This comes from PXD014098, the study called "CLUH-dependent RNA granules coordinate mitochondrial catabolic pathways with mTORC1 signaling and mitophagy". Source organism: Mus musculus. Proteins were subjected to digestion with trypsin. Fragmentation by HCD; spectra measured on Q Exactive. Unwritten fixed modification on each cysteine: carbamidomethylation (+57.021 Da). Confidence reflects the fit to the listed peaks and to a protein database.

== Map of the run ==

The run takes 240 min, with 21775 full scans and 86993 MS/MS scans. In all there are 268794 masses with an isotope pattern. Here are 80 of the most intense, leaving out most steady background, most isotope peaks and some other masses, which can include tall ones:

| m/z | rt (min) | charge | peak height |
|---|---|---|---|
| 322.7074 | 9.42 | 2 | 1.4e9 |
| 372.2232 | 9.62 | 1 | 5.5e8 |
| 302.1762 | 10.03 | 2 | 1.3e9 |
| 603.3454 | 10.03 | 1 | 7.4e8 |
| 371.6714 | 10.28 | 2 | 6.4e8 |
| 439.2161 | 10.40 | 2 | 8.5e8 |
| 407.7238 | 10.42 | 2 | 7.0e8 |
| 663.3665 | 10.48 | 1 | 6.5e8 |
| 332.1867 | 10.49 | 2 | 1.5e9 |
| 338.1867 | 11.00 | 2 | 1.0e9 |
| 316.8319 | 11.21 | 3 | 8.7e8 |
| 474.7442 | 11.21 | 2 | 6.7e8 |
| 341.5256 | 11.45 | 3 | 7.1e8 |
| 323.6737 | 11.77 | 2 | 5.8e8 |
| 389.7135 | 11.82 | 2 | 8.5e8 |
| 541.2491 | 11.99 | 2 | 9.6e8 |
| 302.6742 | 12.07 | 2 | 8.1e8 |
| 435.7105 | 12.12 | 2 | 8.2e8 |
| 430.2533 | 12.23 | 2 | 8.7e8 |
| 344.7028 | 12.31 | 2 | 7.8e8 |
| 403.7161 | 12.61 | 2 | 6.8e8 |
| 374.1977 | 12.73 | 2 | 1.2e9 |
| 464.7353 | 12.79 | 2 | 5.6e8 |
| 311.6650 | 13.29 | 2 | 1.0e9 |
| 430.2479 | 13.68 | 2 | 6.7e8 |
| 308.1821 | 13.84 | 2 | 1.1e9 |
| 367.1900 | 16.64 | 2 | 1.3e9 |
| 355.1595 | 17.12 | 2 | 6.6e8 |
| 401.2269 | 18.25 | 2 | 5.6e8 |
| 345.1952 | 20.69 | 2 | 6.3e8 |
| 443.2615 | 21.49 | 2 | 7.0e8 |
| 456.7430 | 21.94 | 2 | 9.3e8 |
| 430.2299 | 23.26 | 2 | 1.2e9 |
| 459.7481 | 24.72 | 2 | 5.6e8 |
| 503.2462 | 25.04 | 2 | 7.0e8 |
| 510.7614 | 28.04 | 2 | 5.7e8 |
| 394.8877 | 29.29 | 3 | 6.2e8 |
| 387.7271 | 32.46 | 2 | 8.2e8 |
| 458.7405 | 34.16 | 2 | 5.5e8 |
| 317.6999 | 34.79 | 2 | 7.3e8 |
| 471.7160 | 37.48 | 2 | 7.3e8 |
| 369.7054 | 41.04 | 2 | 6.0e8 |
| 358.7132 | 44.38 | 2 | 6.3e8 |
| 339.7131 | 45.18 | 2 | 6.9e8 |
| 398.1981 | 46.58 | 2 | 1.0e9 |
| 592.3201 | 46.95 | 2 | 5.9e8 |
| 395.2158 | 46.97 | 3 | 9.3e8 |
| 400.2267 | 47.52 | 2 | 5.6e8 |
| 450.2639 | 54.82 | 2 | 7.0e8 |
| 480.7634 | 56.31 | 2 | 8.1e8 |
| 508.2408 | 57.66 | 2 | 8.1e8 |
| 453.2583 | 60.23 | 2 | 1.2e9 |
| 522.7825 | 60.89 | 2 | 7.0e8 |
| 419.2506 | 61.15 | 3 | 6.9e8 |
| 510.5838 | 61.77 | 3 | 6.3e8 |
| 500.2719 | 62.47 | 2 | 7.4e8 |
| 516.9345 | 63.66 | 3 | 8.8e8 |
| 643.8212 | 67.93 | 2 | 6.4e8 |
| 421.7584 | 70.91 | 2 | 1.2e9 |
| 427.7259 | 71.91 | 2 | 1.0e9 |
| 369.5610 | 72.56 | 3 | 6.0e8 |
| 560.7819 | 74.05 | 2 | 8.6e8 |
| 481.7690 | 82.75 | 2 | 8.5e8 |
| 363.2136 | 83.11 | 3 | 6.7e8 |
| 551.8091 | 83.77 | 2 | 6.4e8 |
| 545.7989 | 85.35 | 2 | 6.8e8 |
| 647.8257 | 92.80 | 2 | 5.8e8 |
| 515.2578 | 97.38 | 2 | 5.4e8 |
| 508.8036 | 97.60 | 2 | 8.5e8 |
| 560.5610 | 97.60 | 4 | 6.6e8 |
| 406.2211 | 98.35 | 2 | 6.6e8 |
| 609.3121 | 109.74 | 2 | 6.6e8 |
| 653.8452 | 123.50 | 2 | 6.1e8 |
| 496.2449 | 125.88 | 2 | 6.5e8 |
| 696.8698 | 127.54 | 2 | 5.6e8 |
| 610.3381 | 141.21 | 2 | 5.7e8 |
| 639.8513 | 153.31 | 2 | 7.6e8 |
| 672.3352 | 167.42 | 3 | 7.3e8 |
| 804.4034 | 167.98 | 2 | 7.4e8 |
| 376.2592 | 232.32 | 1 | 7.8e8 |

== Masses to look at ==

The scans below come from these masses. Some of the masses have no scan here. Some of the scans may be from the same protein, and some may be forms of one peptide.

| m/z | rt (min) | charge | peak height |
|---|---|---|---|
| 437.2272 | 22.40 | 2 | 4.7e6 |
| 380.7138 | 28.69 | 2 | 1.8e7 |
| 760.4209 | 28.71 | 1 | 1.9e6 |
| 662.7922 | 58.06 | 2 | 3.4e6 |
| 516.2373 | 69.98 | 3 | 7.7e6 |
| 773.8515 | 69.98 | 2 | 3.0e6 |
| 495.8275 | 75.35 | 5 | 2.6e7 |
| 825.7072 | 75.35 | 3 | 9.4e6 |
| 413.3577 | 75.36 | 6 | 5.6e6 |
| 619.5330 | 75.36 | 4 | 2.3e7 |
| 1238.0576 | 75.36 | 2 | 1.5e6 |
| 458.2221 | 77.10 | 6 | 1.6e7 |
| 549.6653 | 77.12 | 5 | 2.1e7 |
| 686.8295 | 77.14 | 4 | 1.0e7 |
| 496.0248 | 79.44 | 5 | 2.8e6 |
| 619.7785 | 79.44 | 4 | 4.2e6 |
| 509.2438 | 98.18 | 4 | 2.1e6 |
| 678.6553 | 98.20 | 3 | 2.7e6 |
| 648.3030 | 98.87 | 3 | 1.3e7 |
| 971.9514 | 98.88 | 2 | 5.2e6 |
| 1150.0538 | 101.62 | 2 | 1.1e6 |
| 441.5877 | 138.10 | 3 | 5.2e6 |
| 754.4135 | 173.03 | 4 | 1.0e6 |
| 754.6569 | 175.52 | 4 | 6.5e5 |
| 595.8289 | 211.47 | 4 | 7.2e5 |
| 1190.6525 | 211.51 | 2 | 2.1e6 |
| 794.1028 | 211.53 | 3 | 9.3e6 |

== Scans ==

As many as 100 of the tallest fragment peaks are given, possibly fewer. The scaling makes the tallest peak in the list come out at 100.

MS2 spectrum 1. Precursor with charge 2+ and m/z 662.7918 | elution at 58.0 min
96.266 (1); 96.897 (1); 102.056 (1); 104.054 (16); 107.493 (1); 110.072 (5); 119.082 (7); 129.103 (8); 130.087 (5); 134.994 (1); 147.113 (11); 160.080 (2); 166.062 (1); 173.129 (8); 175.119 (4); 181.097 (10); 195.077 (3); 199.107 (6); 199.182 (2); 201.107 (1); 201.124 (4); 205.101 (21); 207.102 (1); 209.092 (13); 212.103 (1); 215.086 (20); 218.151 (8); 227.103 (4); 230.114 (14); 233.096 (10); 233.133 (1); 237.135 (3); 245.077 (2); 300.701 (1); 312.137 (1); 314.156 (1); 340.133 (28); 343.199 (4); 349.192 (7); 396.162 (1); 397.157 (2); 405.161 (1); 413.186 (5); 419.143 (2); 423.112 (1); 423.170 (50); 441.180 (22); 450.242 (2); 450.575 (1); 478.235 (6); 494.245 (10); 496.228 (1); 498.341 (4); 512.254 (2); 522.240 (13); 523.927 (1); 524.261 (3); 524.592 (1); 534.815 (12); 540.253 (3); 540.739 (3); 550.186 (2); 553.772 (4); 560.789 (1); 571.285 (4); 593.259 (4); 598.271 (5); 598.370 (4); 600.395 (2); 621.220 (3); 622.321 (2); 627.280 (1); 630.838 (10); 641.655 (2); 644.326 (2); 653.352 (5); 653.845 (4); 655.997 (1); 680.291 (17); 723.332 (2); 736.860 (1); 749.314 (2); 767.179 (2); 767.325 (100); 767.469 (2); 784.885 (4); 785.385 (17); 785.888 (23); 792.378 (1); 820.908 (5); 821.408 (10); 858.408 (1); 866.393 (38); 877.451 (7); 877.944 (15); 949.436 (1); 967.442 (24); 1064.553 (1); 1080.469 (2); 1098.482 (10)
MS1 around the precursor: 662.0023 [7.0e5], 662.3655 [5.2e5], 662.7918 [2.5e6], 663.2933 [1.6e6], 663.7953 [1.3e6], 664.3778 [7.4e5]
Peptide: EPMTVSSDQ[+0.9840]MAK
Reliability: 0.99
From: Carbonic anhydrase 3 (Ca3, P16015)
Peak assignments: 102.056 -> a1, 104.054 -> Imm-M, 129.103 -> y1-H2O, 130.087 -> y1-NH3, 147.113 -> y1, 199.107 -> a2, 201.124 -> y2-NH3, 205.101 -> int(MT-CO), 209.092 -> b2-H2O, 215.086 -> int(MT-H2O), 218.151 -> y2, 227.103 -> b2, 233.096 -> int(MT), 245.077 -> int(DQ[+0.9840]), 340.133 -> b3-H2O, 349.192 -> y3, 419.143 -> int(SSDQ[+0.9840]), 441.180 -> b4-H2O, 478.235 -> y4, 540.253 -> b5-H2O, 540.739 -> y10-H2O++, 593.259 -> y5, 598.271 -> y11++, 627.280 -> b6-H2O, 680.291 -> y6, 749.314 -> y7-H2O, 767.325 -> y7, 866.393 -> y8, 949.436 -> y9-H2O, 967.442 -> y9, 1080.469 -> y10-H2O, 1098.482 -> y10

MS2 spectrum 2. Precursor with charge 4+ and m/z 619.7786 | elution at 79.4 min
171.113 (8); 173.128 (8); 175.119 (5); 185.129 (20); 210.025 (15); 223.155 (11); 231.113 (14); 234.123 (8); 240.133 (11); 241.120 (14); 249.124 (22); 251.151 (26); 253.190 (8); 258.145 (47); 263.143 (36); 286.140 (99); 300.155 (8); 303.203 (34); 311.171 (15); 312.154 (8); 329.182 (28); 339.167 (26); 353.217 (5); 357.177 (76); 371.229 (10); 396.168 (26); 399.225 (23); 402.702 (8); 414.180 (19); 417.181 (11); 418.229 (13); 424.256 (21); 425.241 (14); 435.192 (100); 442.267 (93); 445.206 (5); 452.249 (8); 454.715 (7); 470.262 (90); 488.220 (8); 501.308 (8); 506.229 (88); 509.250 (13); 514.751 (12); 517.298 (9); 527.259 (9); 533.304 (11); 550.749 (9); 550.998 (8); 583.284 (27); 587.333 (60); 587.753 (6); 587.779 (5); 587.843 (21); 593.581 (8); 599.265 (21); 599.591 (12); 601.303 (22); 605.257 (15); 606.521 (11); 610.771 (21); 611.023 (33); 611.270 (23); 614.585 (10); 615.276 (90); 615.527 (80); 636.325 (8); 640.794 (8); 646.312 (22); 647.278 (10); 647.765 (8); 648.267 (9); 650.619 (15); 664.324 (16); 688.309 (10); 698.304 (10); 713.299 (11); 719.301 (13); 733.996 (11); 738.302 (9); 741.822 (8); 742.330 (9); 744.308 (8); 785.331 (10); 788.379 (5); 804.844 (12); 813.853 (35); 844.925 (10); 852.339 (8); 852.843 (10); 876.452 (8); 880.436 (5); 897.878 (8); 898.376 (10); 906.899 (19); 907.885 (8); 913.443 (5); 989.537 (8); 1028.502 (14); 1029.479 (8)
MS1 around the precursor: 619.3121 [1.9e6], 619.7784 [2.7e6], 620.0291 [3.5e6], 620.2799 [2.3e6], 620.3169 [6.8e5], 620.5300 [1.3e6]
Peptide: Q[+0.9840]FHLHWGSSDDHGSEHTVDGVK
Reliability: 0.99
From: Carbonic anhydrase 3 (Ca3, P16015)
Peak assignments: 249.124 -> a2, 303.203 -> y3, 396.168 -> b3-H2O, 414.180 -> b3, 418.229 -> y4, 445.206 -> b7-H2O++, 509.250 -> b4-H2O, 514.751 -> y10++, 517.298 -> y5, 527.259 -> b4, 550.749 -> y20++++, 550.998 -> y20++++ iso1, 583.284 -> y11++, 615.276 -> prec-H2O++++, 615.527 -> prec-NH3++++, 636.325 -> a5, 640.794 -> y12++, 646.312 -> b5-H2O, 647.278 -> b11-H2O++, 647.765 -> b11-NH3++, 648.267 -> b11-NH3++ iso1, 650.619 -> y18+++, 664.324 -> b5, 688.309 -> y19+++, 698.304 -> y13++, 733.996 -> y20+++, 741.822 -> y14++, 742.330 -> y14++ iso1, 744.308 -> b20+++, 785.331 -> y15++, 804.844 -> y16-H2O++, 813.853 -> y16++, 852.339 -> b15-H2O++, 852.843 -> b15-NH3++, 897.878 -> y17-H2O++, 898.376 -> y17-NH3++, 906.899 -> y17++, 1028.502 -> y10

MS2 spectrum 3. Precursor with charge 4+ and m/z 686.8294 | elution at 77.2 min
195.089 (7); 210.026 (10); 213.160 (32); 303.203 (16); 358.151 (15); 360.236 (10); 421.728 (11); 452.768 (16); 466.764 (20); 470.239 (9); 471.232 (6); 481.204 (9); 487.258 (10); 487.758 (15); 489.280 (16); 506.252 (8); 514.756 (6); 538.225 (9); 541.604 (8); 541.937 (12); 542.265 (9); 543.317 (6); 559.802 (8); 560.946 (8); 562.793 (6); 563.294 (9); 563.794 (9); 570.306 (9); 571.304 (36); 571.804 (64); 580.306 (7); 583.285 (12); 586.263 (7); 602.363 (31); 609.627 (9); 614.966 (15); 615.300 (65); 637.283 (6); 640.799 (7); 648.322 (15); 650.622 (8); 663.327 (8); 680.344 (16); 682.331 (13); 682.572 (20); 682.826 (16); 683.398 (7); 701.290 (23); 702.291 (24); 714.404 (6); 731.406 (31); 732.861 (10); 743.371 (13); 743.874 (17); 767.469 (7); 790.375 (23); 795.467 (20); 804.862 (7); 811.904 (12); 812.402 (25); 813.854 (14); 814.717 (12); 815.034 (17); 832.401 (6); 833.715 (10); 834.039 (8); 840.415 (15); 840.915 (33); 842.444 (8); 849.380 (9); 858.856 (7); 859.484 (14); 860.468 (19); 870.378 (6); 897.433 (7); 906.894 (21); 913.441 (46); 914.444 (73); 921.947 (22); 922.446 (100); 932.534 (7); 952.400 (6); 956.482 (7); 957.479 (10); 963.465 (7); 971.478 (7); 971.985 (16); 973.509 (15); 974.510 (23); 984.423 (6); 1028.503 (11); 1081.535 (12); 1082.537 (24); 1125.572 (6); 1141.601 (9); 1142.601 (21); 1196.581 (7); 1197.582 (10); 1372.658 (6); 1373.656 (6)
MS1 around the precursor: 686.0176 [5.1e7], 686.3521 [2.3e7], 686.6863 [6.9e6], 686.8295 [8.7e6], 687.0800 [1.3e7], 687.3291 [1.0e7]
Relative to scan 2, the neutral mass is about 268.20 Da heavier. Recurring here: scan 2's y3, y10, y10++, y11++, y12++, y16++, y17++ and y18+++. Shifted by that mass, divided by the ion's charge: that scan's b4 to 795.467 (b6 here), b5 to 932.534 (b7 here), b20+++ to 833.715 (b22+++ here).
Peptide: LRQFHLHWGSSDDHGSEHTVDGVK
Reliability: 0.90
From: Carbonic anhydrase 3 (Ca3, P16015)
Peak assignments: 303.203 -> y3, 466.764 -> b7++, 514.756 -> y10++, 559.802 -> b8++, 583.285 -> y11++, 640.799 -> y12++, 650.622 -> y18+++, 682.331 -> prec-H2O++++, 682.572 -> prec-NH3++++, 682.826 -> prec-NH3++++ iso1, 732.861 -> b12++, 767.469 -> a6, 790.375 -> b13++, 795.467 -> b6, 813.854 -> y16++, 833.715 -> b22+++, 906.894 -> y17++, 932.534 -> b7, 971.478 -> y9, 1028.503 -> y10, 1372.658 -> prec++
Another precursor seems to contribute: IVYGHLDDPANQEIERGK (3+, m/z 685.35): 213.160 -> b2, 360.236 -> y3, 489.280 -> y4, 570.306 -> b5, 602.363 -> y5, 731.406 -> y6, 913.441 -> b8, 973.509 -> y8, 1081.535 -> b10, 1141.601 -> y10

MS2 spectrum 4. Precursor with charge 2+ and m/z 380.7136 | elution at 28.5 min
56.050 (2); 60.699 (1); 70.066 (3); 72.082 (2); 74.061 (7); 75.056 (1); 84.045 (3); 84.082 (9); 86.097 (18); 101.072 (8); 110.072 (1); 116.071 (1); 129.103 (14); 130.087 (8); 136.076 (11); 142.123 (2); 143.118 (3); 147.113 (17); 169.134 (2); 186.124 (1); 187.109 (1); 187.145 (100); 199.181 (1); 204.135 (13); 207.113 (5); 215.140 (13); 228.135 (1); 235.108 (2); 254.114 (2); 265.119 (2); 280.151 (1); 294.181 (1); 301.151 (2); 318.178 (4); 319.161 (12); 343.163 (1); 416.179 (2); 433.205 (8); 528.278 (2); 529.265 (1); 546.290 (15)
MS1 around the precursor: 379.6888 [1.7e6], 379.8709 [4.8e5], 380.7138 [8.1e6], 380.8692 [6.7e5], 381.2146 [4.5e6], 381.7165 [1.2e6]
Peptide: TILNN[+0.9840]GK
Reliability: 0.85
Competing matches: TILN[+0.9840]NGK (prob. 0.10)
Localization is not certain.
From: Carbonic anhydrase 3 (Ca3, P16015)
Peak assignments for the first candidate: 74.061 -> a1, 84.082 -> Imm-K-NH3, 86.097 -> Imm-L/I, 129.103 -> y1-H2O, 130.087 -> y1-NH3, 147.113 -> y1, 186.124 -> y2-H2O, 187.109 -> y2-NH3, 187.145 -> a2, 204.135 -> y2, 215.140 -> b2, 228.135 -> int(LN), 301.151 -> y3-H2O, 319.161 -> y3, 343.163 -> int(LNN[+0.9840]), 416.179 -> y4-NH3, 433.205 -> y4, 529.265 -> y5-NH3, 546.290 -> y5

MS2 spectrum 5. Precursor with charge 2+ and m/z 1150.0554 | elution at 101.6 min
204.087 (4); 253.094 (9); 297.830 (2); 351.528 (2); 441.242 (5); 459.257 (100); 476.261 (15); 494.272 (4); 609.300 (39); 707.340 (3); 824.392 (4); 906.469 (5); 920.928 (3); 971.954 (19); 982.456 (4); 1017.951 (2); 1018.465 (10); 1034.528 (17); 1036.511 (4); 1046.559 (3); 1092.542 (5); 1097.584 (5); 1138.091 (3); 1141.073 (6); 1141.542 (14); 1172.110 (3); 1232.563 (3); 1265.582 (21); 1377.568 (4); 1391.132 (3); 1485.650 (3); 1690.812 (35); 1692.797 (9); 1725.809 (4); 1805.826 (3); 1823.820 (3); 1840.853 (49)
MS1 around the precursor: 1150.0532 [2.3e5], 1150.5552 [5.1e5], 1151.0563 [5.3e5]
Peptide: DIKHDPSLQPWSASYDPGSAK
Reliability: 0.99
From: Carbonic anhydrase 3 (Ca3, P16015)
Peak assignments: 253.094 -> int(HD), 441.242 -> y5-H2O, 459.257 -> y5, 476.261 -> b4-H2O, 494.272 -> b4, 609.300 -> b5, 906.469 -> b8, 920.928 -> b16++, 971.954 -> y18++, 982.456 -> y10, 1034.528 -> b9, 1092.542 -> y20++, 1141.542 -> prec-NH3++, 1265.582 -> y12, 1690.812 -> y16, 1805.826 -> y17, 1823.820 -> b16-NH3, 1840.853 -> b16

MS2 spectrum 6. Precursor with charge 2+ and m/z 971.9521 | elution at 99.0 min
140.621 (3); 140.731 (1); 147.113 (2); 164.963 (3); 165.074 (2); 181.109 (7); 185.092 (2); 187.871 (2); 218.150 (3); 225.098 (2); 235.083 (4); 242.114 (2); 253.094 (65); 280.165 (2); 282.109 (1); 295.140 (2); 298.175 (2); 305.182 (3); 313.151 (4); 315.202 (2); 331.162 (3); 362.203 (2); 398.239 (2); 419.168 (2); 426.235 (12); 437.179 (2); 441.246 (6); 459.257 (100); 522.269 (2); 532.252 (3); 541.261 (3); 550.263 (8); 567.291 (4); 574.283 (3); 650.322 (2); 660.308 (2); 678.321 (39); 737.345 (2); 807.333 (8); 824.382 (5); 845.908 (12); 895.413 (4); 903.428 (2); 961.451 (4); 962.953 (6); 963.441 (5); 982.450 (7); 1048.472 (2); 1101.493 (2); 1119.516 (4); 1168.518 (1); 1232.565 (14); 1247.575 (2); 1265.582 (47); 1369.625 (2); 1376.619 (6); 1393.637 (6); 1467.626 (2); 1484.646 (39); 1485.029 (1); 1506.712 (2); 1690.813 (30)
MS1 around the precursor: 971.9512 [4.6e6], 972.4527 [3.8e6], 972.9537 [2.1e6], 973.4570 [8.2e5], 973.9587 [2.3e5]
Compared with scan 5, the neutral mass is about 356.21 Da lighter. The peaks in common include that scan's y5, y10, y12 and y16. Shifted by that mass: scan 5's b5 to 253.094 (b2 here), b8 to 550.263 (b5 here), b9 to 678.321 (b6 here), b16 to 1484.646 (b13 here).
Peptide: HDPSLQPWSASYDPGSAK
Reliability: 0.99
From: Carbonic anhydrase 3 (Ca3, P16015)
Peak assignments: 147.113 -> y1, 185.092 -> int(PS), 218.150 -> y2, 225.098 -> a2, 235.083 -> b2-H2O, 242.114 -> int(PGS), 253.094 -> b2, 280.165 -> int(PSL-H2O), 298.175 -> int(PSL), 305.182 -> y3, 313.151 -> int(PGSA), 362.203 -> y4, 419.168 -> b4-H2O, 426.235 -> int(PSLQ), 437.179 -> b4, 441.246 -> y5-H2O, 459.257 -> y5, 522.269 -> a5, 532.252 -> b5-H2O, 550.263 -> b5, 574.283 -> y6, 650.322 -> a6, 660.308 -> b6-H2O, 678.321 -> b6, 737.345 -> y7, 824.382 -> y8, 845.908 -> y16++, 895.413 -> y9, 903.428 -> y17++, 961.451 -> b8, 962.953 -> prec-H2O++, 963.441 -> prec-NH3++, 982.450 -> y10, 1119.516 -> b10, 1168.518 -> y11, 1247.575 -> y12-H2O, 1265.582 -> y12, 1369.625 -> b12, 1376.619 -> y13-NH3, 1393.637 -> y13, 1467.626 -> b13-NH3, 1484.646 -> b13, 1506.712 -> y14, 1690.813 -> y16

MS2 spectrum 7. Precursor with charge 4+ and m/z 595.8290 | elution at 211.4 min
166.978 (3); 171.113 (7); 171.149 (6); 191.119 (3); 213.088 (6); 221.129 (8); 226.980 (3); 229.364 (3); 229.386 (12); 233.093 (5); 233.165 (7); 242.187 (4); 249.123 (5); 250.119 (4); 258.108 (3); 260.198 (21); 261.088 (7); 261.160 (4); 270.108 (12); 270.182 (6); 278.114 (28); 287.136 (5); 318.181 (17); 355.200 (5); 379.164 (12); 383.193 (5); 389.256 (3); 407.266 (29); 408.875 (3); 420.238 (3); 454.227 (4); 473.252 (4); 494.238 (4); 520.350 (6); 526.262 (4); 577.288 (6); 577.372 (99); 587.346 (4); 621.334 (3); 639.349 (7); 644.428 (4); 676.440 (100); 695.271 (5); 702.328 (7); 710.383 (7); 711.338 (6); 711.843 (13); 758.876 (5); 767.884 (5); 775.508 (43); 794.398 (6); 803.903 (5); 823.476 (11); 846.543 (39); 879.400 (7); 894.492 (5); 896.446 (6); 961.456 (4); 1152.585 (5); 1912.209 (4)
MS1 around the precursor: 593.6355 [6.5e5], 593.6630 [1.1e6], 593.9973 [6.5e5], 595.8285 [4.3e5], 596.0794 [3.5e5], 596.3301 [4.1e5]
Peptide: YNTFGEALKQPDGIAVVGIFLK
Reliability: 0.99
From: Carbonic anhydrase 3 (Ca3, P16015)
Peak assignments: 171.113 -> int(GI), 213.088 -> int(PD), 221.129 -> int(TF-CO), 233.165 -> int(IF-CO), 242.187 -> y2-H2O, 249.123 -> int(TF), 250.119 -> a2, 258.108 -> int(GEA), 260.198 -> y2, 261.088 -> b2-NH3, 261.160 -> int(IF), 270.108 -> int(PDG), 270.182 -> int(AVV), 278.114 -> b2, 318.181 -> int(GIF), 379.164 -> b3, 383.193 -> int(PDGI), 389.256 -> y3-H2O, 407.266 -> y3, 454.227 -> int(PDGIA), 520.350 -> y4, 577.372 -> y5, 676.440 -> y6, 695.271 -> b6-NH3, 702.328 -> b13-H2O++, 711.338 -> b13++, 758.876 -> b14-H2O++, 767.884 -> b14++, 775.508 -> y7, 794.398 -> b15-H2O++, 846.543 -> y8

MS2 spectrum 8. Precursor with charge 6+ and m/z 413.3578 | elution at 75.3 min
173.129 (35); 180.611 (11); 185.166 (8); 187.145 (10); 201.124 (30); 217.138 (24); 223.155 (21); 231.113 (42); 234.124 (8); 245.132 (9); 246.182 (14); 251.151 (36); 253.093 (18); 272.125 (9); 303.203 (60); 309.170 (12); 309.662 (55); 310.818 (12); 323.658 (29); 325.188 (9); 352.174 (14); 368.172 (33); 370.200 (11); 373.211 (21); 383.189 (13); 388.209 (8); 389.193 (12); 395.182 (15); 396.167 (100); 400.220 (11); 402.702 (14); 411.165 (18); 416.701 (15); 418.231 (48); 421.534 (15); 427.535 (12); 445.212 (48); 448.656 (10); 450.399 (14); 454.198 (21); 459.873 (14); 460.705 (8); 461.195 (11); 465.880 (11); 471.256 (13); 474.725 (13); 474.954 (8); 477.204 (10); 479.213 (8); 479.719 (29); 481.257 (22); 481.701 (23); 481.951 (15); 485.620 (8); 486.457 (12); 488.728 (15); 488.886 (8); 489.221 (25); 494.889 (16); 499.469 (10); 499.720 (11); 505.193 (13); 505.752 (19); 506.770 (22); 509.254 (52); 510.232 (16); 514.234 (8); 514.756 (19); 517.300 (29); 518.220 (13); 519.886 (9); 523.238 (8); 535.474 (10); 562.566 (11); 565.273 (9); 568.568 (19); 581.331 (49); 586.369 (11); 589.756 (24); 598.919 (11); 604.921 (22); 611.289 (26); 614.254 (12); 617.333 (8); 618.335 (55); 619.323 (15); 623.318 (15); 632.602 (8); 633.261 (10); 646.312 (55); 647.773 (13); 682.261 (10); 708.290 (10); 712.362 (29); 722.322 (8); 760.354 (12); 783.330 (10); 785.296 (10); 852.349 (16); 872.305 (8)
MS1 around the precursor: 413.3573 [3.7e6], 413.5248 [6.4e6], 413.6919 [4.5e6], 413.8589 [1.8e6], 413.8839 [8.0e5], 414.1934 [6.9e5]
Compared with scan 2, this peptide measures about 0.98 Da lighter. The peaks in common include scan 2's y3, y4, y5 and y10++.
Peptide: QFHLHWGSSDDHGSEHTVDGVK
Reliability: 0.99
From: Carbonic anhydrase 3 (Ca3, P16015)
Peak assignments: 246.182 -> y2, 272.125 -> int(VDG), 303.203 -> y3, 323.658 -> b5-NH3++, 388.209 -> int(HLH), 389.193 -> y11+++, 395.182 -> b3-H2O, 396.167 -> b3-NH3, 400.220 -> y4-H2O, 411.165 -> int(HGSE), 416.701 -> b6-NH3++, 418.231 -> y4, 427.535 -> y12+++, 445.212 -> b7-NH3++, 465.880 -> y13+++, 488.728 -> b8-NH3++, 494.889 -> y14+++, 505.752 -> y10-H2O++, 509.254 -> b4-NH3, 514.756 -> y10++, 517.300 -> y5, 589.756 -> b10-NH3++, 646.312 -> b5-NH3, 852.349 -> b15-NH3++

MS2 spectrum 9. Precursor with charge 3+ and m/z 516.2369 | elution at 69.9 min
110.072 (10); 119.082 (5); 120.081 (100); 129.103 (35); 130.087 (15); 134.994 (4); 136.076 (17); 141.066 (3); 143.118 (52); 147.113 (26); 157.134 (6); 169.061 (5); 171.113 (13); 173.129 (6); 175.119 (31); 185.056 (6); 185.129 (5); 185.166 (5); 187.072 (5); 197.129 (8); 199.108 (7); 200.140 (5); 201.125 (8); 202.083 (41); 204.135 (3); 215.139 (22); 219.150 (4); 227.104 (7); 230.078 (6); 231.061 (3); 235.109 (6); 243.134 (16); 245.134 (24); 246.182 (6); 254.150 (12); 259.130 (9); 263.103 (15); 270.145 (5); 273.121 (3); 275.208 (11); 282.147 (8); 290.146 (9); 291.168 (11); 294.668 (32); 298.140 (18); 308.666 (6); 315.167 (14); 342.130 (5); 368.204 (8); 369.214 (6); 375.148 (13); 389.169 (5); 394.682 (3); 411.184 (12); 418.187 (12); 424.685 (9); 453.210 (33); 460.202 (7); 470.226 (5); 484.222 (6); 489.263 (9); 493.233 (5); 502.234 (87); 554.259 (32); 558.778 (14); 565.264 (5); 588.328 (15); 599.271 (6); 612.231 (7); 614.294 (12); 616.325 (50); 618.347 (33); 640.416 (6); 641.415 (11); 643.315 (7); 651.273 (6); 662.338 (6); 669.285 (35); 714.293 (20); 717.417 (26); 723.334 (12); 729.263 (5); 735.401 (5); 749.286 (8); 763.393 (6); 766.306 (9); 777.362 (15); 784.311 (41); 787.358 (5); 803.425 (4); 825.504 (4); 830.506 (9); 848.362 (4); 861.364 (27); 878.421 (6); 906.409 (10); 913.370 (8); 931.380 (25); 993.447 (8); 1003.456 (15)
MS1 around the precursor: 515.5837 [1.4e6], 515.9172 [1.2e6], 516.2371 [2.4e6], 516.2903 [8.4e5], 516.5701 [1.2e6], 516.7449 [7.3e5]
Peptide: TCRVVFDDTYDR
Reliability: 0.99
From: Carbonic anhydrase 3 (Ca3, P16015)
Peak assignments: 120.081 -> Imm-F, 136.076 -> Imm-Y, 175.119 -> y1, 259.130 -> b4++, 273.121 -> y2-NH3, 290.146 -> y2, 308.666 -> b5++, 418.187 -> b3, 453.210 -> y3, 554.259 -> y4, 565.264 -> y9++, 588.328 -> a5, 616.325 -> b5, 643.315 -> y10++, 651.273 -> y5-H2O, 669.285 -> y5, 723.334 -> y11++, 735.401 -> a6, 763.393 -> b6, 766.306 -> y6-H2O, 784.311 -> y6, 878.421 -> b7, 913.370 -> y7-H2O, 931.380 -> y7, 993.447 -> b8
Another precursor seems to contribute: EGLELPEDEEEKK (3+, m/z 515.58): 147.113 -> y1, 187.072 -> b2, 275.208 -> y2, 662.338 -> y5, 777.362 -> y6, 906.409 -> y7, 1003.456 -> y8

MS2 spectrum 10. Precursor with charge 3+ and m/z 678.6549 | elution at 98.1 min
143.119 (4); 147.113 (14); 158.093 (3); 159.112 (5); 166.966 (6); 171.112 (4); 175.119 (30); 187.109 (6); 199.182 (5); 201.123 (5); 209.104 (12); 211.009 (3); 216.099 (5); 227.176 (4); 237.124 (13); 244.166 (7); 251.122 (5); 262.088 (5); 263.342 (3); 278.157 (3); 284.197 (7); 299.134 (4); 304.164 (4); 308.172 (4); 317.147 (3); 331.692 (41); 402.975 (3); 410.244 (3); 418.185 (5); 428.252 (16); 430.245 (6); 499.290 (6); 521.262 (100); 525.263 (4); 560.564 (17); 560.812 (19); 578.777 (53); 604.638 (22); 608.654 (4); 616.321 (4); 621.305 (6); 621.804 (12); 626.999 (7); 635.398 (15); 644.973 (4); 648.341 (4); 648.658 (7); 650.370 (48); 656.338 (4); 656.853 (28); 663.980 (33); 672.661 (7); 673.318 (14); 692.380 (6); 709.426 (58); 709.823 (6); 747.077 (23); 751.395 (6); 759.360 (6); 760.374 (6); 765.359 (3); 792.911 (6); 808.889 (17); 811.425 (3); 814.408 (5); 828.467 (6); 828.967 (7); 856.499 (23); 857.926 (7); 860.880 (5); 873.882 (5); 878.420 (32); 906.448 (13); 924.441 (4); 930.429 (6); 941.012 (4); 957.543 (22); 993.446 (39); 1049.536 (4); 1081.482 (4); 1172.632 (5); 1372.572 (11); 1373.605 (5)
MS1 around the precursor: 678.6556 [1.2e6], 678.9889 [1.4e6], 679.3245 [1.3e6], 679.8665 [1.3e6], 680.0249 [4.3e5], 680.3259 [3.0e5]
Against scan 9, this peptide measures about 487.25 Da heavier. Recurring here: that scan's b3, b5, b7, b8 and y1. Moved by the same mass, divided by the ion's charge: that scan's y9++ to 808.889 (y13++ here).
Peptide: TCRVVFDDTYDRSMLR
Reliability: 0.99
From: Carbonic anhydrase 3 (Ca3, P16015)
Peak assignments: 158.093 -> y1-NH3, 175.119 -> y1, 262.088 -> b2, 331.692 -> y5++, 418.185 -> b3, 521.262 -> y8++, 578.777 -> y9++, 616.321 -> b5, 644.973 -> y15+++, 672.661 -> prec-H2O+++, 709.823 -> y11++, 759.360 -> y12++, 760.374 -> y6-NH3, 808.889 -> y13++, 873.882 -> b14++, 878.420 -> b7, 930.429 -> b15++, 993.446 -> b8, 1372.572 -> b11

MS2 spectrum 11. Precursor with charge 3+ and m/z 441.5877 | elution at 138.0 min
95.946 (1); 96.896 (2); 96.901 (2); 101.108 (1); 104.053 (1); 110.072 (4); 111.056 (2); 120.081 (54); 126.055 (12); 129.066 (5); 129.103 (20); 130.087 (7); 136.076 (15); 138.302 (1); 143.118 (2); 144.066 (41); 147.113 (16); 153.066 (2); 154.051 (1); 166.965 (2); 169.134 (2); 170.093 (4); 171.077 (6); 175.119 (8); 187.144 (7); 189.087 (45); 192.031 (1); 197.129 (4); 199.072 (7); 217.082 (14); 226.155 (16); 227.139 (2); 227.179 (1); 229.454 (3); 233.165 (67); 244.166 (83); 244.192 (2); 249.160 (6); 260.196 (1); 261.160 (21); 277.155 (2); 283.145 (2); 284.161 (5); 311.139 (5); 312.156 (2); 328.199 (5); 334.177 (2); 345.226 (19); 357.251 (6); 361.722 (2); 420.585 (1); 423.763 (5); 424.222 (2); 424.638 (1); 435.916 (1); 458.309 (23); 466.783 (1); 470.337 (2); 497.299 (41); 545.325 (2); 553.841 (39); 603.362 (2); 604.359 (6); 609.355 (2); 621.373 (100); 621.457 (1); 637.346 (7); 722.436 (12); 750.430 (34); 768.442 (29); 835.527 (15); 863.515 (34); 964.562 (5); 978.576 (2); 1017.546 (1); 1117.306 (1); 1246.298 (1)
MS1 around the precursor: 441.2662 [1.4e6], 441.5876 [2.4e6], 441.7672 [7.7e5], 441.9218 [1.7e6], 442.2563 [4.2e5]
Peptide: DTLFRGYLLPK
Reliability: 0.75
Competing matches: DTLFRGYLIPK (prob. 0.25)
These differ only by I and L, which have the same mass.
From: Cytochrome P450 2B10 (Cyp2b10, P12791) (or a close relative)
Peak assignments for the first candidate: 101.108 -> Imm-K, 120.081 -> Imm-F, 129.103 -> y1-H2O, 130.087 -> y1-NH3, 136.076 -> Imm-Y, 147.113 -> y1, 189.087 -> a2, 199.072 -> b2-H2O, 217.082 -> b2, 226.155 -> y2-H2O, 227.139 -> y2-NH3, 244.166 -> y2, 312.156 -> b3-H2O, 334.177 -> int(GYL), 357.251 -> y3, 423.763 -> y7++, 435.916 -> prec-NH3+++, 470.337 -> y4, 497.299 -> y8++, 545.325 -> y9-NH3++, 553.841 -> y9++, 604.359 -> y10++

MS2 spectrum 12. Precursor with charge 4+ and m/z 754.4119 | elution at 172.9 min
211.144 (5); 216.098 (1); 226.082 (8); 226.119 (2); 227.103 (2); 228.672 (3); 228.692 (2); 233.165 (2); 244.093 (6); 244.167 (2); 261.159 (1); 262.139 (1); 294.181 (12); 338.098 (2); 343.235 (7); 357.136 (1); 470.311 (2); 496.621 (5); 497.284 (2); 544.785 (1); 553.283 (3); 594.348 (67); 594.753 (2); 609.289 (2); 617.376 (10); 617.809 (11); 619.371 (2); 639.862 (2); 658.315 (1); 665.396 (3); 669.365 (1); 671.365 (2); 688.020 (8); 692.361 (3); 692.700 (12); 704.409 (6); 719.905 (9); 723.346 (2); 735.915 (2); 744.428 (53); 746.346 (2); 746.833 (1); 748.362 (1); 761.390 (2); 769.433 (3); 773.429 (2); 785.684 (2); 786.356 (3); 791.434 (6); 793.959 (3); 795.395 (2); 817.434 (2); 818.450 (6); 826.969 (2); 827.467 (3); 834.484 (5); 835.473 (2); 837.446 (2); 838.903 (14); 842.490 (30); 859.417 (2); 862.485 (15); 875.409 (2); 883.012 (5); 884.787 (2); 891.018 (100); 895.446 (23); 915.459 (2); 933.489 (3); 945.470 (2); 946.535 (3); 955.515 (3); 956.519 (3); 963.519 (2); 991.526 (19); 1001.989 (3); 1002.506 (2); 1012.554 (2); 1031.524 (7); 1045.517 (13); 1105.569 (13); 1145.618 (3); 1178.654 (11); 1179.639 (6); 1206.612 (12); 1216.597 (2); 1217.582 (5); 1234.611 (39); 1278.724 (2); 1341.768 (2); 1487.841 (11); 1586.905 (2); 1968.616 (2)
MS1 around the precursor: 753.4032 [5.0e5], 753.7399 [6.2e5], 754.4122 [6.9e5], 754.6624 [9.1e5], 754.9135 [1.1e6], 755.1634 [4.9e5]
Peptide: LRSLFSSAENEPPVPLVGNWRPPQPVK
Reliability: 0.99
From: Carbonic anhydrase 3 (Ca3, P16015)
Peak assignments: 211.144 -> int(PL), 216.098 -> int(EN-CO), 226.082 -> int(EN-H2O), 226.119 -> int(PQ), 227.103 -> int(EP), 233.165 -> int(LF-CO), 244.093 -> int(EN), 261.159 -> int(LF), 294.181 -> int(PPV), 343.235 -> y3, 470.311 -> b4, 496.621 -> y13+++, 553.283 -> b10++, 594.348 -> y16+++, 609.289 -> b11-NH3++, 617.376 -> b5, 617.809 -> b11++, 665.396 -> y6, 704.409 -> b6, 735.915 -> y13-NH3++, 744.428 -> y13++, 773.429 -> b7-H2O, 791.434 -> b7, 793.959 -> y14++, 834.484 -> a8, 842.490 -> y15++, 862.485 -> b8, 891.018 -> y16++, 946.535 -> y17-H2O++, 991.526 -> b9, 1012.554 -> y18++, 1105.569 -> b10, 1178.654 -> y10, 1206.612 -> a11, 1216.597 -> b11-H2O, 1217.582 -> b11-NH3, 1234.611 -> b11, 1487.841 -> y13, 1586.905 -> y14

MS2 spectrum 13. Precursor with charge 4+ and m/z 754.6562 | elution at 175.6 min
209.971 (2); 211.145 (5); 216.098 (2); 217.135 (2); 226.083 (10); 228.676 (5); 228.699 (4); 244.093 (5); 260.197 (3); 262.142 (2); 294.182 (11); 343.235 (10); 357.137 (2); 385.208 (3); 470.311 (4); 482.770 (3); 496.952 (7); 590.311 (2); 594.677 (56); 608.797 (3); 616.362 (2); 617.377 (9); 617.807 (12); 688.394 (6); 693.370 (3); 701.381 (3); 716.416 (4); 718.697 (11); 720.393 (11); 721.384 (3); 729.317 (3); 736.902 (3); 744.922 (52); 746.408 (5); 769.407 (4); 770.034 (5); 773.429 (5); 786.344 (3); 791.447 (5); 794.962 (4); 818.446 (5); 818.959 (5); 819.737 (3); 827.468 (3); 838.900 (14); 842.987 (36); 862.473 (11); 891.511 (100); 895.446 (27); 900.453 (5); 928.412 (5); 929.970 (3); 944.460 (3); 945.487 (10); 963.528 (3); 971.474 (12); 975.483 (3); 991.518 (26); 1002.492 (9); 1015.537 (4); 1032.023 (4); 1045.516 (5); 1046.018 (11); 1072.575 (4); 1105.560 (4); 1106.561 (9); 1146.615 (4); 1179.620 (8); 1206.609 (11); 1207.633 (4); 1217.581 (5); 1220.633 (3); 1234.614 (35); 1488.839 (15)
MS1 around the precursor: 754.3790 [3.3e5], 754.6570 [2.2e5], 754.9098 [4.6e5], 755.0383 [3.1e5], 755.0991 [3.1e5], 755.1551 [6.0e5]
Peptide: LRSLFSSAENEPPVPLVGNWRPPQ[+0.9840]PVK
Reliability: 0.45
Competing matches: LRSLFSSAENEPPVPLVGN[+0.9840]WRPPQPVK (prob. 0.40); something else (prob. 0.15)
Localization is not certain.
From: Carbonic anhydrase 3 (Ca3, P16015)
Peak assignments for the first candidate: 211.145 -> int(PL), 216.098 -> int(EN-CO), 226.083 -> int(EN-H2O), 244.093 -> int(EN), 294.182 -> int(PPV), 343.235 -> y3, 470.311 -> b4, 496.952 -> y13+++, 590.311 -> y10++, 594.677 -> y16+++, 608.797 -> b11-H2O++, 617.377 -> b5, 617.807 -> b11++, 744.922 -> y13++, 773.429 -> b7-H2O, 791.447 -> b7, 842.987 -> y15++, 862.473 -> b8, 891.511 -> y16++, 963.528 -> a9, 991.518 -> b9, 1105.560 -> b10, 1179.620 -> y10, 1206.609 -> a11, 1217.581 -> b11-NH3, 1234.614 -> b11, 1488.839 -> y13

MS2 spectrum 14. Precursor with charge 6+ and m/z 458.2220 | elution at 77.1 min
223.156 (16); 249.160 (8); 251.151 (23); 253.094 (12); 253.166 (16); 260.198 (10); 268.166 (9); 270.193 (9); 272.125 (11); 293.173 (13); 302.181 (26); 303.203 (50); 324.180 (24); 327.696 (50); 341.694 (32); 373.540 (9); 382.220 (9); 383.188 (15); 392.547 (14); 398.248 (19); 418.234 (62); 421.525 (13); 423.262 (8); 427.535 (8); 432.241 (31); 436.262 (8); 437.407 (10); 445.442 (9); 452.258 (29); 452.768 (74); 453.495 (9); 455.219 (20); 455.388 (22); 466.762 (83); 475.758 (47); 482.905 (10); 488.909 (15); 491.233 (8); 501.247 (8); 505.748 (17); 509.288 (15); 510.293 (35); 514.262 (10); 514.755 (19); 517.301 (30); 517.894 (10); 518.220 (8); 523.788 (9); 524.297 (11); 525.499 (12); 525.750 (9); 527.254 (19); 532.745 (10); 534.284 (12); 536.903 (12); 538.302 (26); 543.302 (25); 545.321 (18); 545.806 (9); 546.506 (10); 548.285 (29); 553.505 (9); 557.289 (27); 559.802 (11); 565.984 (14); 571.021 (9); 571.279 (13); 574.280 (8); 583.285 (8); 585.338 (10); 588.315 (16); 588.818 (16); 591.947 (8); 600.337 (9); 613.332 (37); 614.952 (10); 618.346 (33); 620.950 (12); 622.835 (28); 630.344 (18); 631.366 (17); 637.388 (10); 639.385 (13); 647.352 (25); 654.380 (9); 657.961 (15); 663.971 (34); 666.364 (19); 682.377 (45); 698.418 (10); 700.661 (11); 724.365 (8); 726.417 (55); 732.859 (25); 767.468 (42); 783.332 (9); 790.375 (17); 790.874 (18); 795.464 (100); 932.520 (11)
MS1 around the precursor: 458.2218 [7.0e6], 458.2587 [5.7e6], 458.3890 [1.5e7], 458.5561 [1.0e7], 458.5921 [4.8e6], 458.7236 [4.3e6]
Same neutral mass as scan 3, at another charge and at about the same time. Shared peaks include that scan's b7, b7++, b8++, b12++, b13++, y3, y10++ and y11++.
Peptide: LRQFHLHWGSSDDHGSEHTVDGVK
Reliability: 0.99
From: Carbonic anhydrase 3 (Ca3, P16015)
Peak assignments: 223.156 -> int(HL-CO), 251.151 -> int(HL), 253.094 -> int(DH), 253.166 -> b2-NH3, 270.193 -> b2, 272.125 -> int(VDG), 303.203 -> y3, 341.694 -> b5++, 373.540 -> b8+++, 392.547 -> b9+++, 398.248 -> b3, 418.234 -> y4, 427.535 -> y12+++, 455.219 -> prec-H2O^6, 455.388 -> prec-NH3^6, 466.762 -> b7++, 488.909 -> b12+++, 505.748 -> y10-H2O++, 514.755 -> y10++, 517.301 -> y5, 527.254 -> b13+++, 545.321 -> b4, 559.802 -> b8++, 574.280 -> y11-H2O++, 583.285 -> y11++, 588.315 -> b9++, 588.818 -> b9++ iso1, 591.947 -> b15+++, 600.337 -> y6-H2O, 618.346 -> y6, 620.950 -> b16+++, 654.380 -> a5, 663.971 -> b17+++, 682.377 -> b5, 732.859 -> b12++, 767.468 -> a6, 790.375 -> b13++, 790.874 -> b13++ iso1, 795.464 -> b6, 932.520 -> b7
Another precursor seems to contribute: IDREVLHSYLK (3+, m/z 458.26): 260.198 -> y2, 423.262 -> y3, 510.293 -> y4, 514.262 -> b4, 613.332 -> b5, 647.352 -> y5, 726.417 -> b6

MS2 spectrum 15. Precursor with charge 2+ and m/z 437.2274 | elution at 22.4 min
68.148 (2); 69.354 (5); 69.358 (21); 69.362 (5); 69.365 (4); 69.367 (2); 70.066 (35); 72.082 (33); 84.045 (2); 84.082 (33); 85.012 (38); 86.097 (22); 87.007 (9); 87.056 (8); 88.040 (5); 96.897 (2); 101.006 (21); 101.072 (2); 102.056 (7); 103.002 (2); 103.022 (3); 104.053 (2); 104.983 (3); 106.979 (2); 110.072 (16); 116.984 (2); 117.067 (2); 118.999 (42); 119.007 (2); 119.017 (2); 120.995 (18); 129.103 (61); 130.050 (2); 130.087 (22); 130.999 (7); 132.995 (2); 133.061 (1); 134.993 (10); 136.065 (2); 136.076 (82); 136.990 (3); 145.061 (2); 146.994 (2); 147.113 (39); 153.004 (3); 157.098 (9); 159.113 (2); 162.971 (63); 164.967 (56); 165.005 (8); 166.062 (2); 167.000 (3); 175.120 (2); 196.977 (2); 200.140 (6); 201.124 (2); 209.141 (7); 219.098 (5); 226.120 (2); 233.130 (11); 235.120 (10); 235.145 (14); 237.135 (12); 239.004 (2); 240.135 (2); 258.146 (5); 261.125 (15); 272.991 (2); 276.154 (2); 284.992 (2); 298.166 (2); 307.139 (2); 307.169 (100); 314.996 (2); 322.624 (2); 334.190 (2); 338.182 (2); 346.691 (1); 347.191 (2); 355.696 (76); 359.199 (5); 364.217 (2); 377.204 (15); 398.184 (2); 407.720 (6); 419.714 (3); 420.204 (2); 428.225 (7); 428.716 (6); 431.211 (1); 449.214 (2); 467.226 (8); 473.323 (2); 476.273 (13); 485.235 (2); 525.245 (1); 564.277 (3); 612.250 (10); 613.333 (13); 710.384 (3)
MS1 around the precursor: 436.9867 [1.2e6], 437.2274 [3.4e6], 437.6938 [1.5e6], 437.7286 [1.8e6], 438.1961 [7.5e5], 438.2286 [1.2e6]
Peptide: YPHVTEK
Reliability: 0.99
From: Cytochrome P450 2B10 (Cyp2b10, P12791) (or a close relative)
Peak assignments: 70.066 -> Imm-P, 72.082 -> Imm-V, 84.045 -> Imm-E-H2O, 84.082 -> Imm-K-NH3, 102.056 -> Imm-E, 110.072 -> Imm-H, 129.103 -> y1-H2O, 130.087 -> y1-NH3, 136.076 -> Imm-Y, 147.113 -> y1, 201.124 -> int(VT), 209.141 -> int(HV-CO), 233.130 -> a2, 235.120 -> int(PH), 237.135 -> int(HV), 258.146 -> y2-H2O, 261.125 -> b2, 276.154 -> y2, 298.166 -> y5-H2O++, 307.169 -> y5++, 334.190 -> int(PHV), 338.182 -> int(HVT), 346.691 -> y6-H2O++, 355.696 -> y6++, 377.204 -> y3, 398.184 -> b3, 428.225 -> prec-H2O++, 428.716 -> prec-NH3++, 467.226 -> int(HVTE), 476.273 -> y4, 564.277 -> int(PHVTE), 613.333 -> y5, 710.384 -> y6

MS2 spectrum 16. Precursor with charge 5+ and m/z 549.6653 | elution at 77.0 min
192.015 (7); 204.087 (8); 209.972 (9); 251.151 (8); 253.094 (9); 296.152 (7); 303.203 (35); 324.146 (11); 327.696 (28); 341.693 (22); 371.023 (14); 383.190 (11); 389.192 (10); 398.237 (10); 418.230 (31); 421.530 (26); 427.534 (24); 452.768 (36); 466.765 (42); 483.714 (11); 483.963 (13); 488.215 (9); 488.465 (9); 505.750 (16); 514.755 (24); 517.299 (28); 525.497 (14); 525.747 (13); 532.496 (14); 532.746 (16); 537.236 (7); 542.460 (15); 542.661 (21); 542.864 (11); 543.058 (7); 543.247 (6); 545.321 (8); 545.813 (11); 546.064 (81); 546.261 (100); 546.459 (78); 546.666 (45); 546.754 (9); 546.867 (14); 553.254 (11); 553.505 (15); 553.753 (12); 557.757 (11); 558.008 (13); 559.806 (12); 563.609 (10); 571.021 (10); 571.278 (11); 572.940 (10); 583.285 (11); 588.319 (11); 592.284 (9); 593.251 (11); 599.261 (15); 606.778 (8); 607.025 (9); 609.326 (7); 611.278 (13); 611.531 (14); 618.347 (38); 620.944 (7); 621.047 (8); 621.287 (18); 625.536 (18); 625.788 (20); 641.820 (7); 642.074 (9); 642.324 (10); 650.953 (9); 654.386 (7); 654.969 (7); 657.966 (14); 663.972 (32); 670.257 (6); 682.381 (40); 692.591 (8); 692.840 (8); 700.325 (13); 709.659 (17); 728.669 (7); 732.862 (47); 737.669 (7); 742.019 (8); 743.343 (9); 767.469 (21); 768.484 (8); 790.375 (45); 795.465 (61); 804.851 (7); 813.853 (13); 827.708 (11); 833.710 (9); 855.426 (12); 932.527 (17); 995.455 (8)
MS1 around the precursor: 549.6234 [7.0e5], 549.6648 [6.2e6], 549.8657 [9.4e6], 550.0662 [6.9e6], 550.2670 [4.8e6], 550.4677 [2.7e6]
Same neutral mass as scan 3, at another charge and at about the same time. Shared peaks include scan 3's b8++, b12++, b13++, b22+++, y3, y10++, y11++ and y16++.
Peptide: LRQFHLHWGSSDDHGSEHTVDGVK
Reliability: 0.99
From: Carbonic anhydrase 3 (Ca3, P16015)
Peak assignments: 251.151 -> int(HL), 253.094 -> int(DH), 296.152 -> int(HW-CO), 303.203 -> y3, 324.146 -> int(HW), 341.693 -> b5++, 389.192 -> y11+++, 398.237 -> b6++, 418.230 -> y4, 427.534 -> y12+++, 466.765 -> b7++, 505.750 -> y10-H2O++, 514.755 -> y10++, 517.299 -> y5, 545.321 -> b4, 546.064 -> prec-H2O^5, 546.261 -> prec-NH3^5, 546.459 -> prec-NH3^5 iso1, 559.806 -> b8++, 572.940 -> b14+++, 583.285 -> y11++, 588.319 -> b9++, 618.347 -> y6, 654.386 -> a5, 663.972 -> b17+++, 682.381 -> b5, 709.659 -> b18+++, 732.862 -> b12++, 743.343 -> b19+++, 767.469 -> a6, 790.375 -> b13++, 795.465 -> b6, 804.851 -> y16-H2O++, 813.853 -> y16++, 833.710 -> b22+++, 932.527 -> b7, 995.455 -> b17++

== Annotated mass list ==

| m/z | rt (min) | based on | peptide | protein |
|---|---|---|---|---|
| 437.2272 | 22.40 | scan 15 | YPHVTEK | Cyp2b10 (or a close relative) |
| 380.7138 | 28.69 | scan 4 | TILNN[+0.9840]GK (site uncertain) | Ca3 |
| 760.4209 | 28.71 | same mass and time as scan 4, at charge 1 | TILNN[+0.9840]GK (site uncertain) | Ca3 |
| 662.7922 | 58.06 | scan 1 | EPMTVSSDQ[+0.9840]MAK | Ca3 |
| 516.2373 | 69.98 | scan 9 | TCRVVFDDTYDR | Ca3 |
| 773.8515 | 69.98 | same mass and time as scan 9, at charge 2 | TCRVVFDDTYDR | Ca3 |
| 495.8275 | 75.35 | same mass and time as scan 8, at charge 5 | QFHLHWGSSDDHGSEHTVDGVK | Ca3 |
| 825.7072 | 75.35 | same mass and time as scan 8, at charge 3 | QFHLHWGSSDDHGSEHTVDGVK | Ca3 |
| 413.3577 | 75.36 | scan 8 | QFHLHWGSSDDHGSEHTVDGVK | Ca3 |
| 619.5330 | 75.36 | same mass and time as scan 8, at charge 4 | QFHLHWGSSDDHGSEHTVDGVK | Ca3 |
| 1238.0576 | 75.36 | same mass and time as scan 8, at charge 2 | QFHLHWGSSDDHGSEHTVDGVK | Ca3 |
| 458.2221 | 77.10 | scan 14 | LRQFHLHWGSSDDHGSEHTVDGVK | Ca3 |
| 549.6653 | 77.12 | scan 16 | LRQFHLHWGSSDDHGSEHTVDGVK | Ca3 |
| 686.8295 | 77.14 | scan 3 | LRQFHLHWGSSDDHGSEHTVDGVK | Ca3 |
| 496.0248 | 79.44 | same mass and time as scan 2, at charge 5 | Q[+0.9840]FHLHWGSSDDHGSEHTVDGVK | Ca3 |
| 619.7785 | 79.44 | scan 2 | Q[+0.9840]FHLHWGSSDDHGSEHTVDGVK | Ca3 |
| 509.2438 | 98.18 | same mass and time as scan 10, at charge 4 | TCRVVFDDTYDRSMLR | Ca3 |
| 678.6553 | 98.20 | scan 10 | TCRVVFDDTYDRSMLR | Ca3 |
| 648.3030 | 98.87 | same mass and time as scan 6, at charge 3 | HDPSLQPWSASYDPGSAK | Ca3 |
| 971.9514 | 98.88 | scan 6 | HDPSLQPWSASYDPGSAK | Ca3 |
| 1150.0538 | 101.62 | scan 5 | DIKHDPSLQPWSASYDPGSAK | Ca3 |
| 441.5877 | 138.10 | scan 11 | DTLFRGYLLPK (I or L uncertain) | Cyp2b10 (or a close relative) |
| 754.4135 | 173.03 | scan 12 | LRSLFSSAENEPPVPLVGNWRPPQPVK | Ca3 |
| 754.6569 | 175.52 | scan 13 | LRSLFSSAENEPPVPLVGNWRPPQ[+0.9840]PVK (site uncertain) | Ca3 |
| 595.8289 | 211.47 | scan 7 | YNTFGEALKQPDGIAVVGIFLK | Ca3 |
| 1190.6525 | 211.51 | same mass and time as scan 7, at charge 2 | YNTFGEALKQPDGIAVVGIFLK | Ca3 |
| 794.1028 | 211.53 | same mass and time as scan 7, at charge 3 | YNTFGEALKQPDGIAVVGIFLK | Ca3 |

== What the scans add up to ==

- Scans 1, 2, 3, 4, 5, 6, 7, 8, 9, 10, 12, 13, 14 and 16: 10 peptides of Carbonic anhydrase 3 (Ca3, P16015). These scans cover residues 37-80, 90-113, 127-148 and 213-251 of its 260 residues.
- Scans 11 and 15: 2 peptides of Cytochrome P450 2B10 (Cyp2b10, P12791). These scans cover residues 317-323 and 374-384 of its 500 residues. Each could also come from a close relative.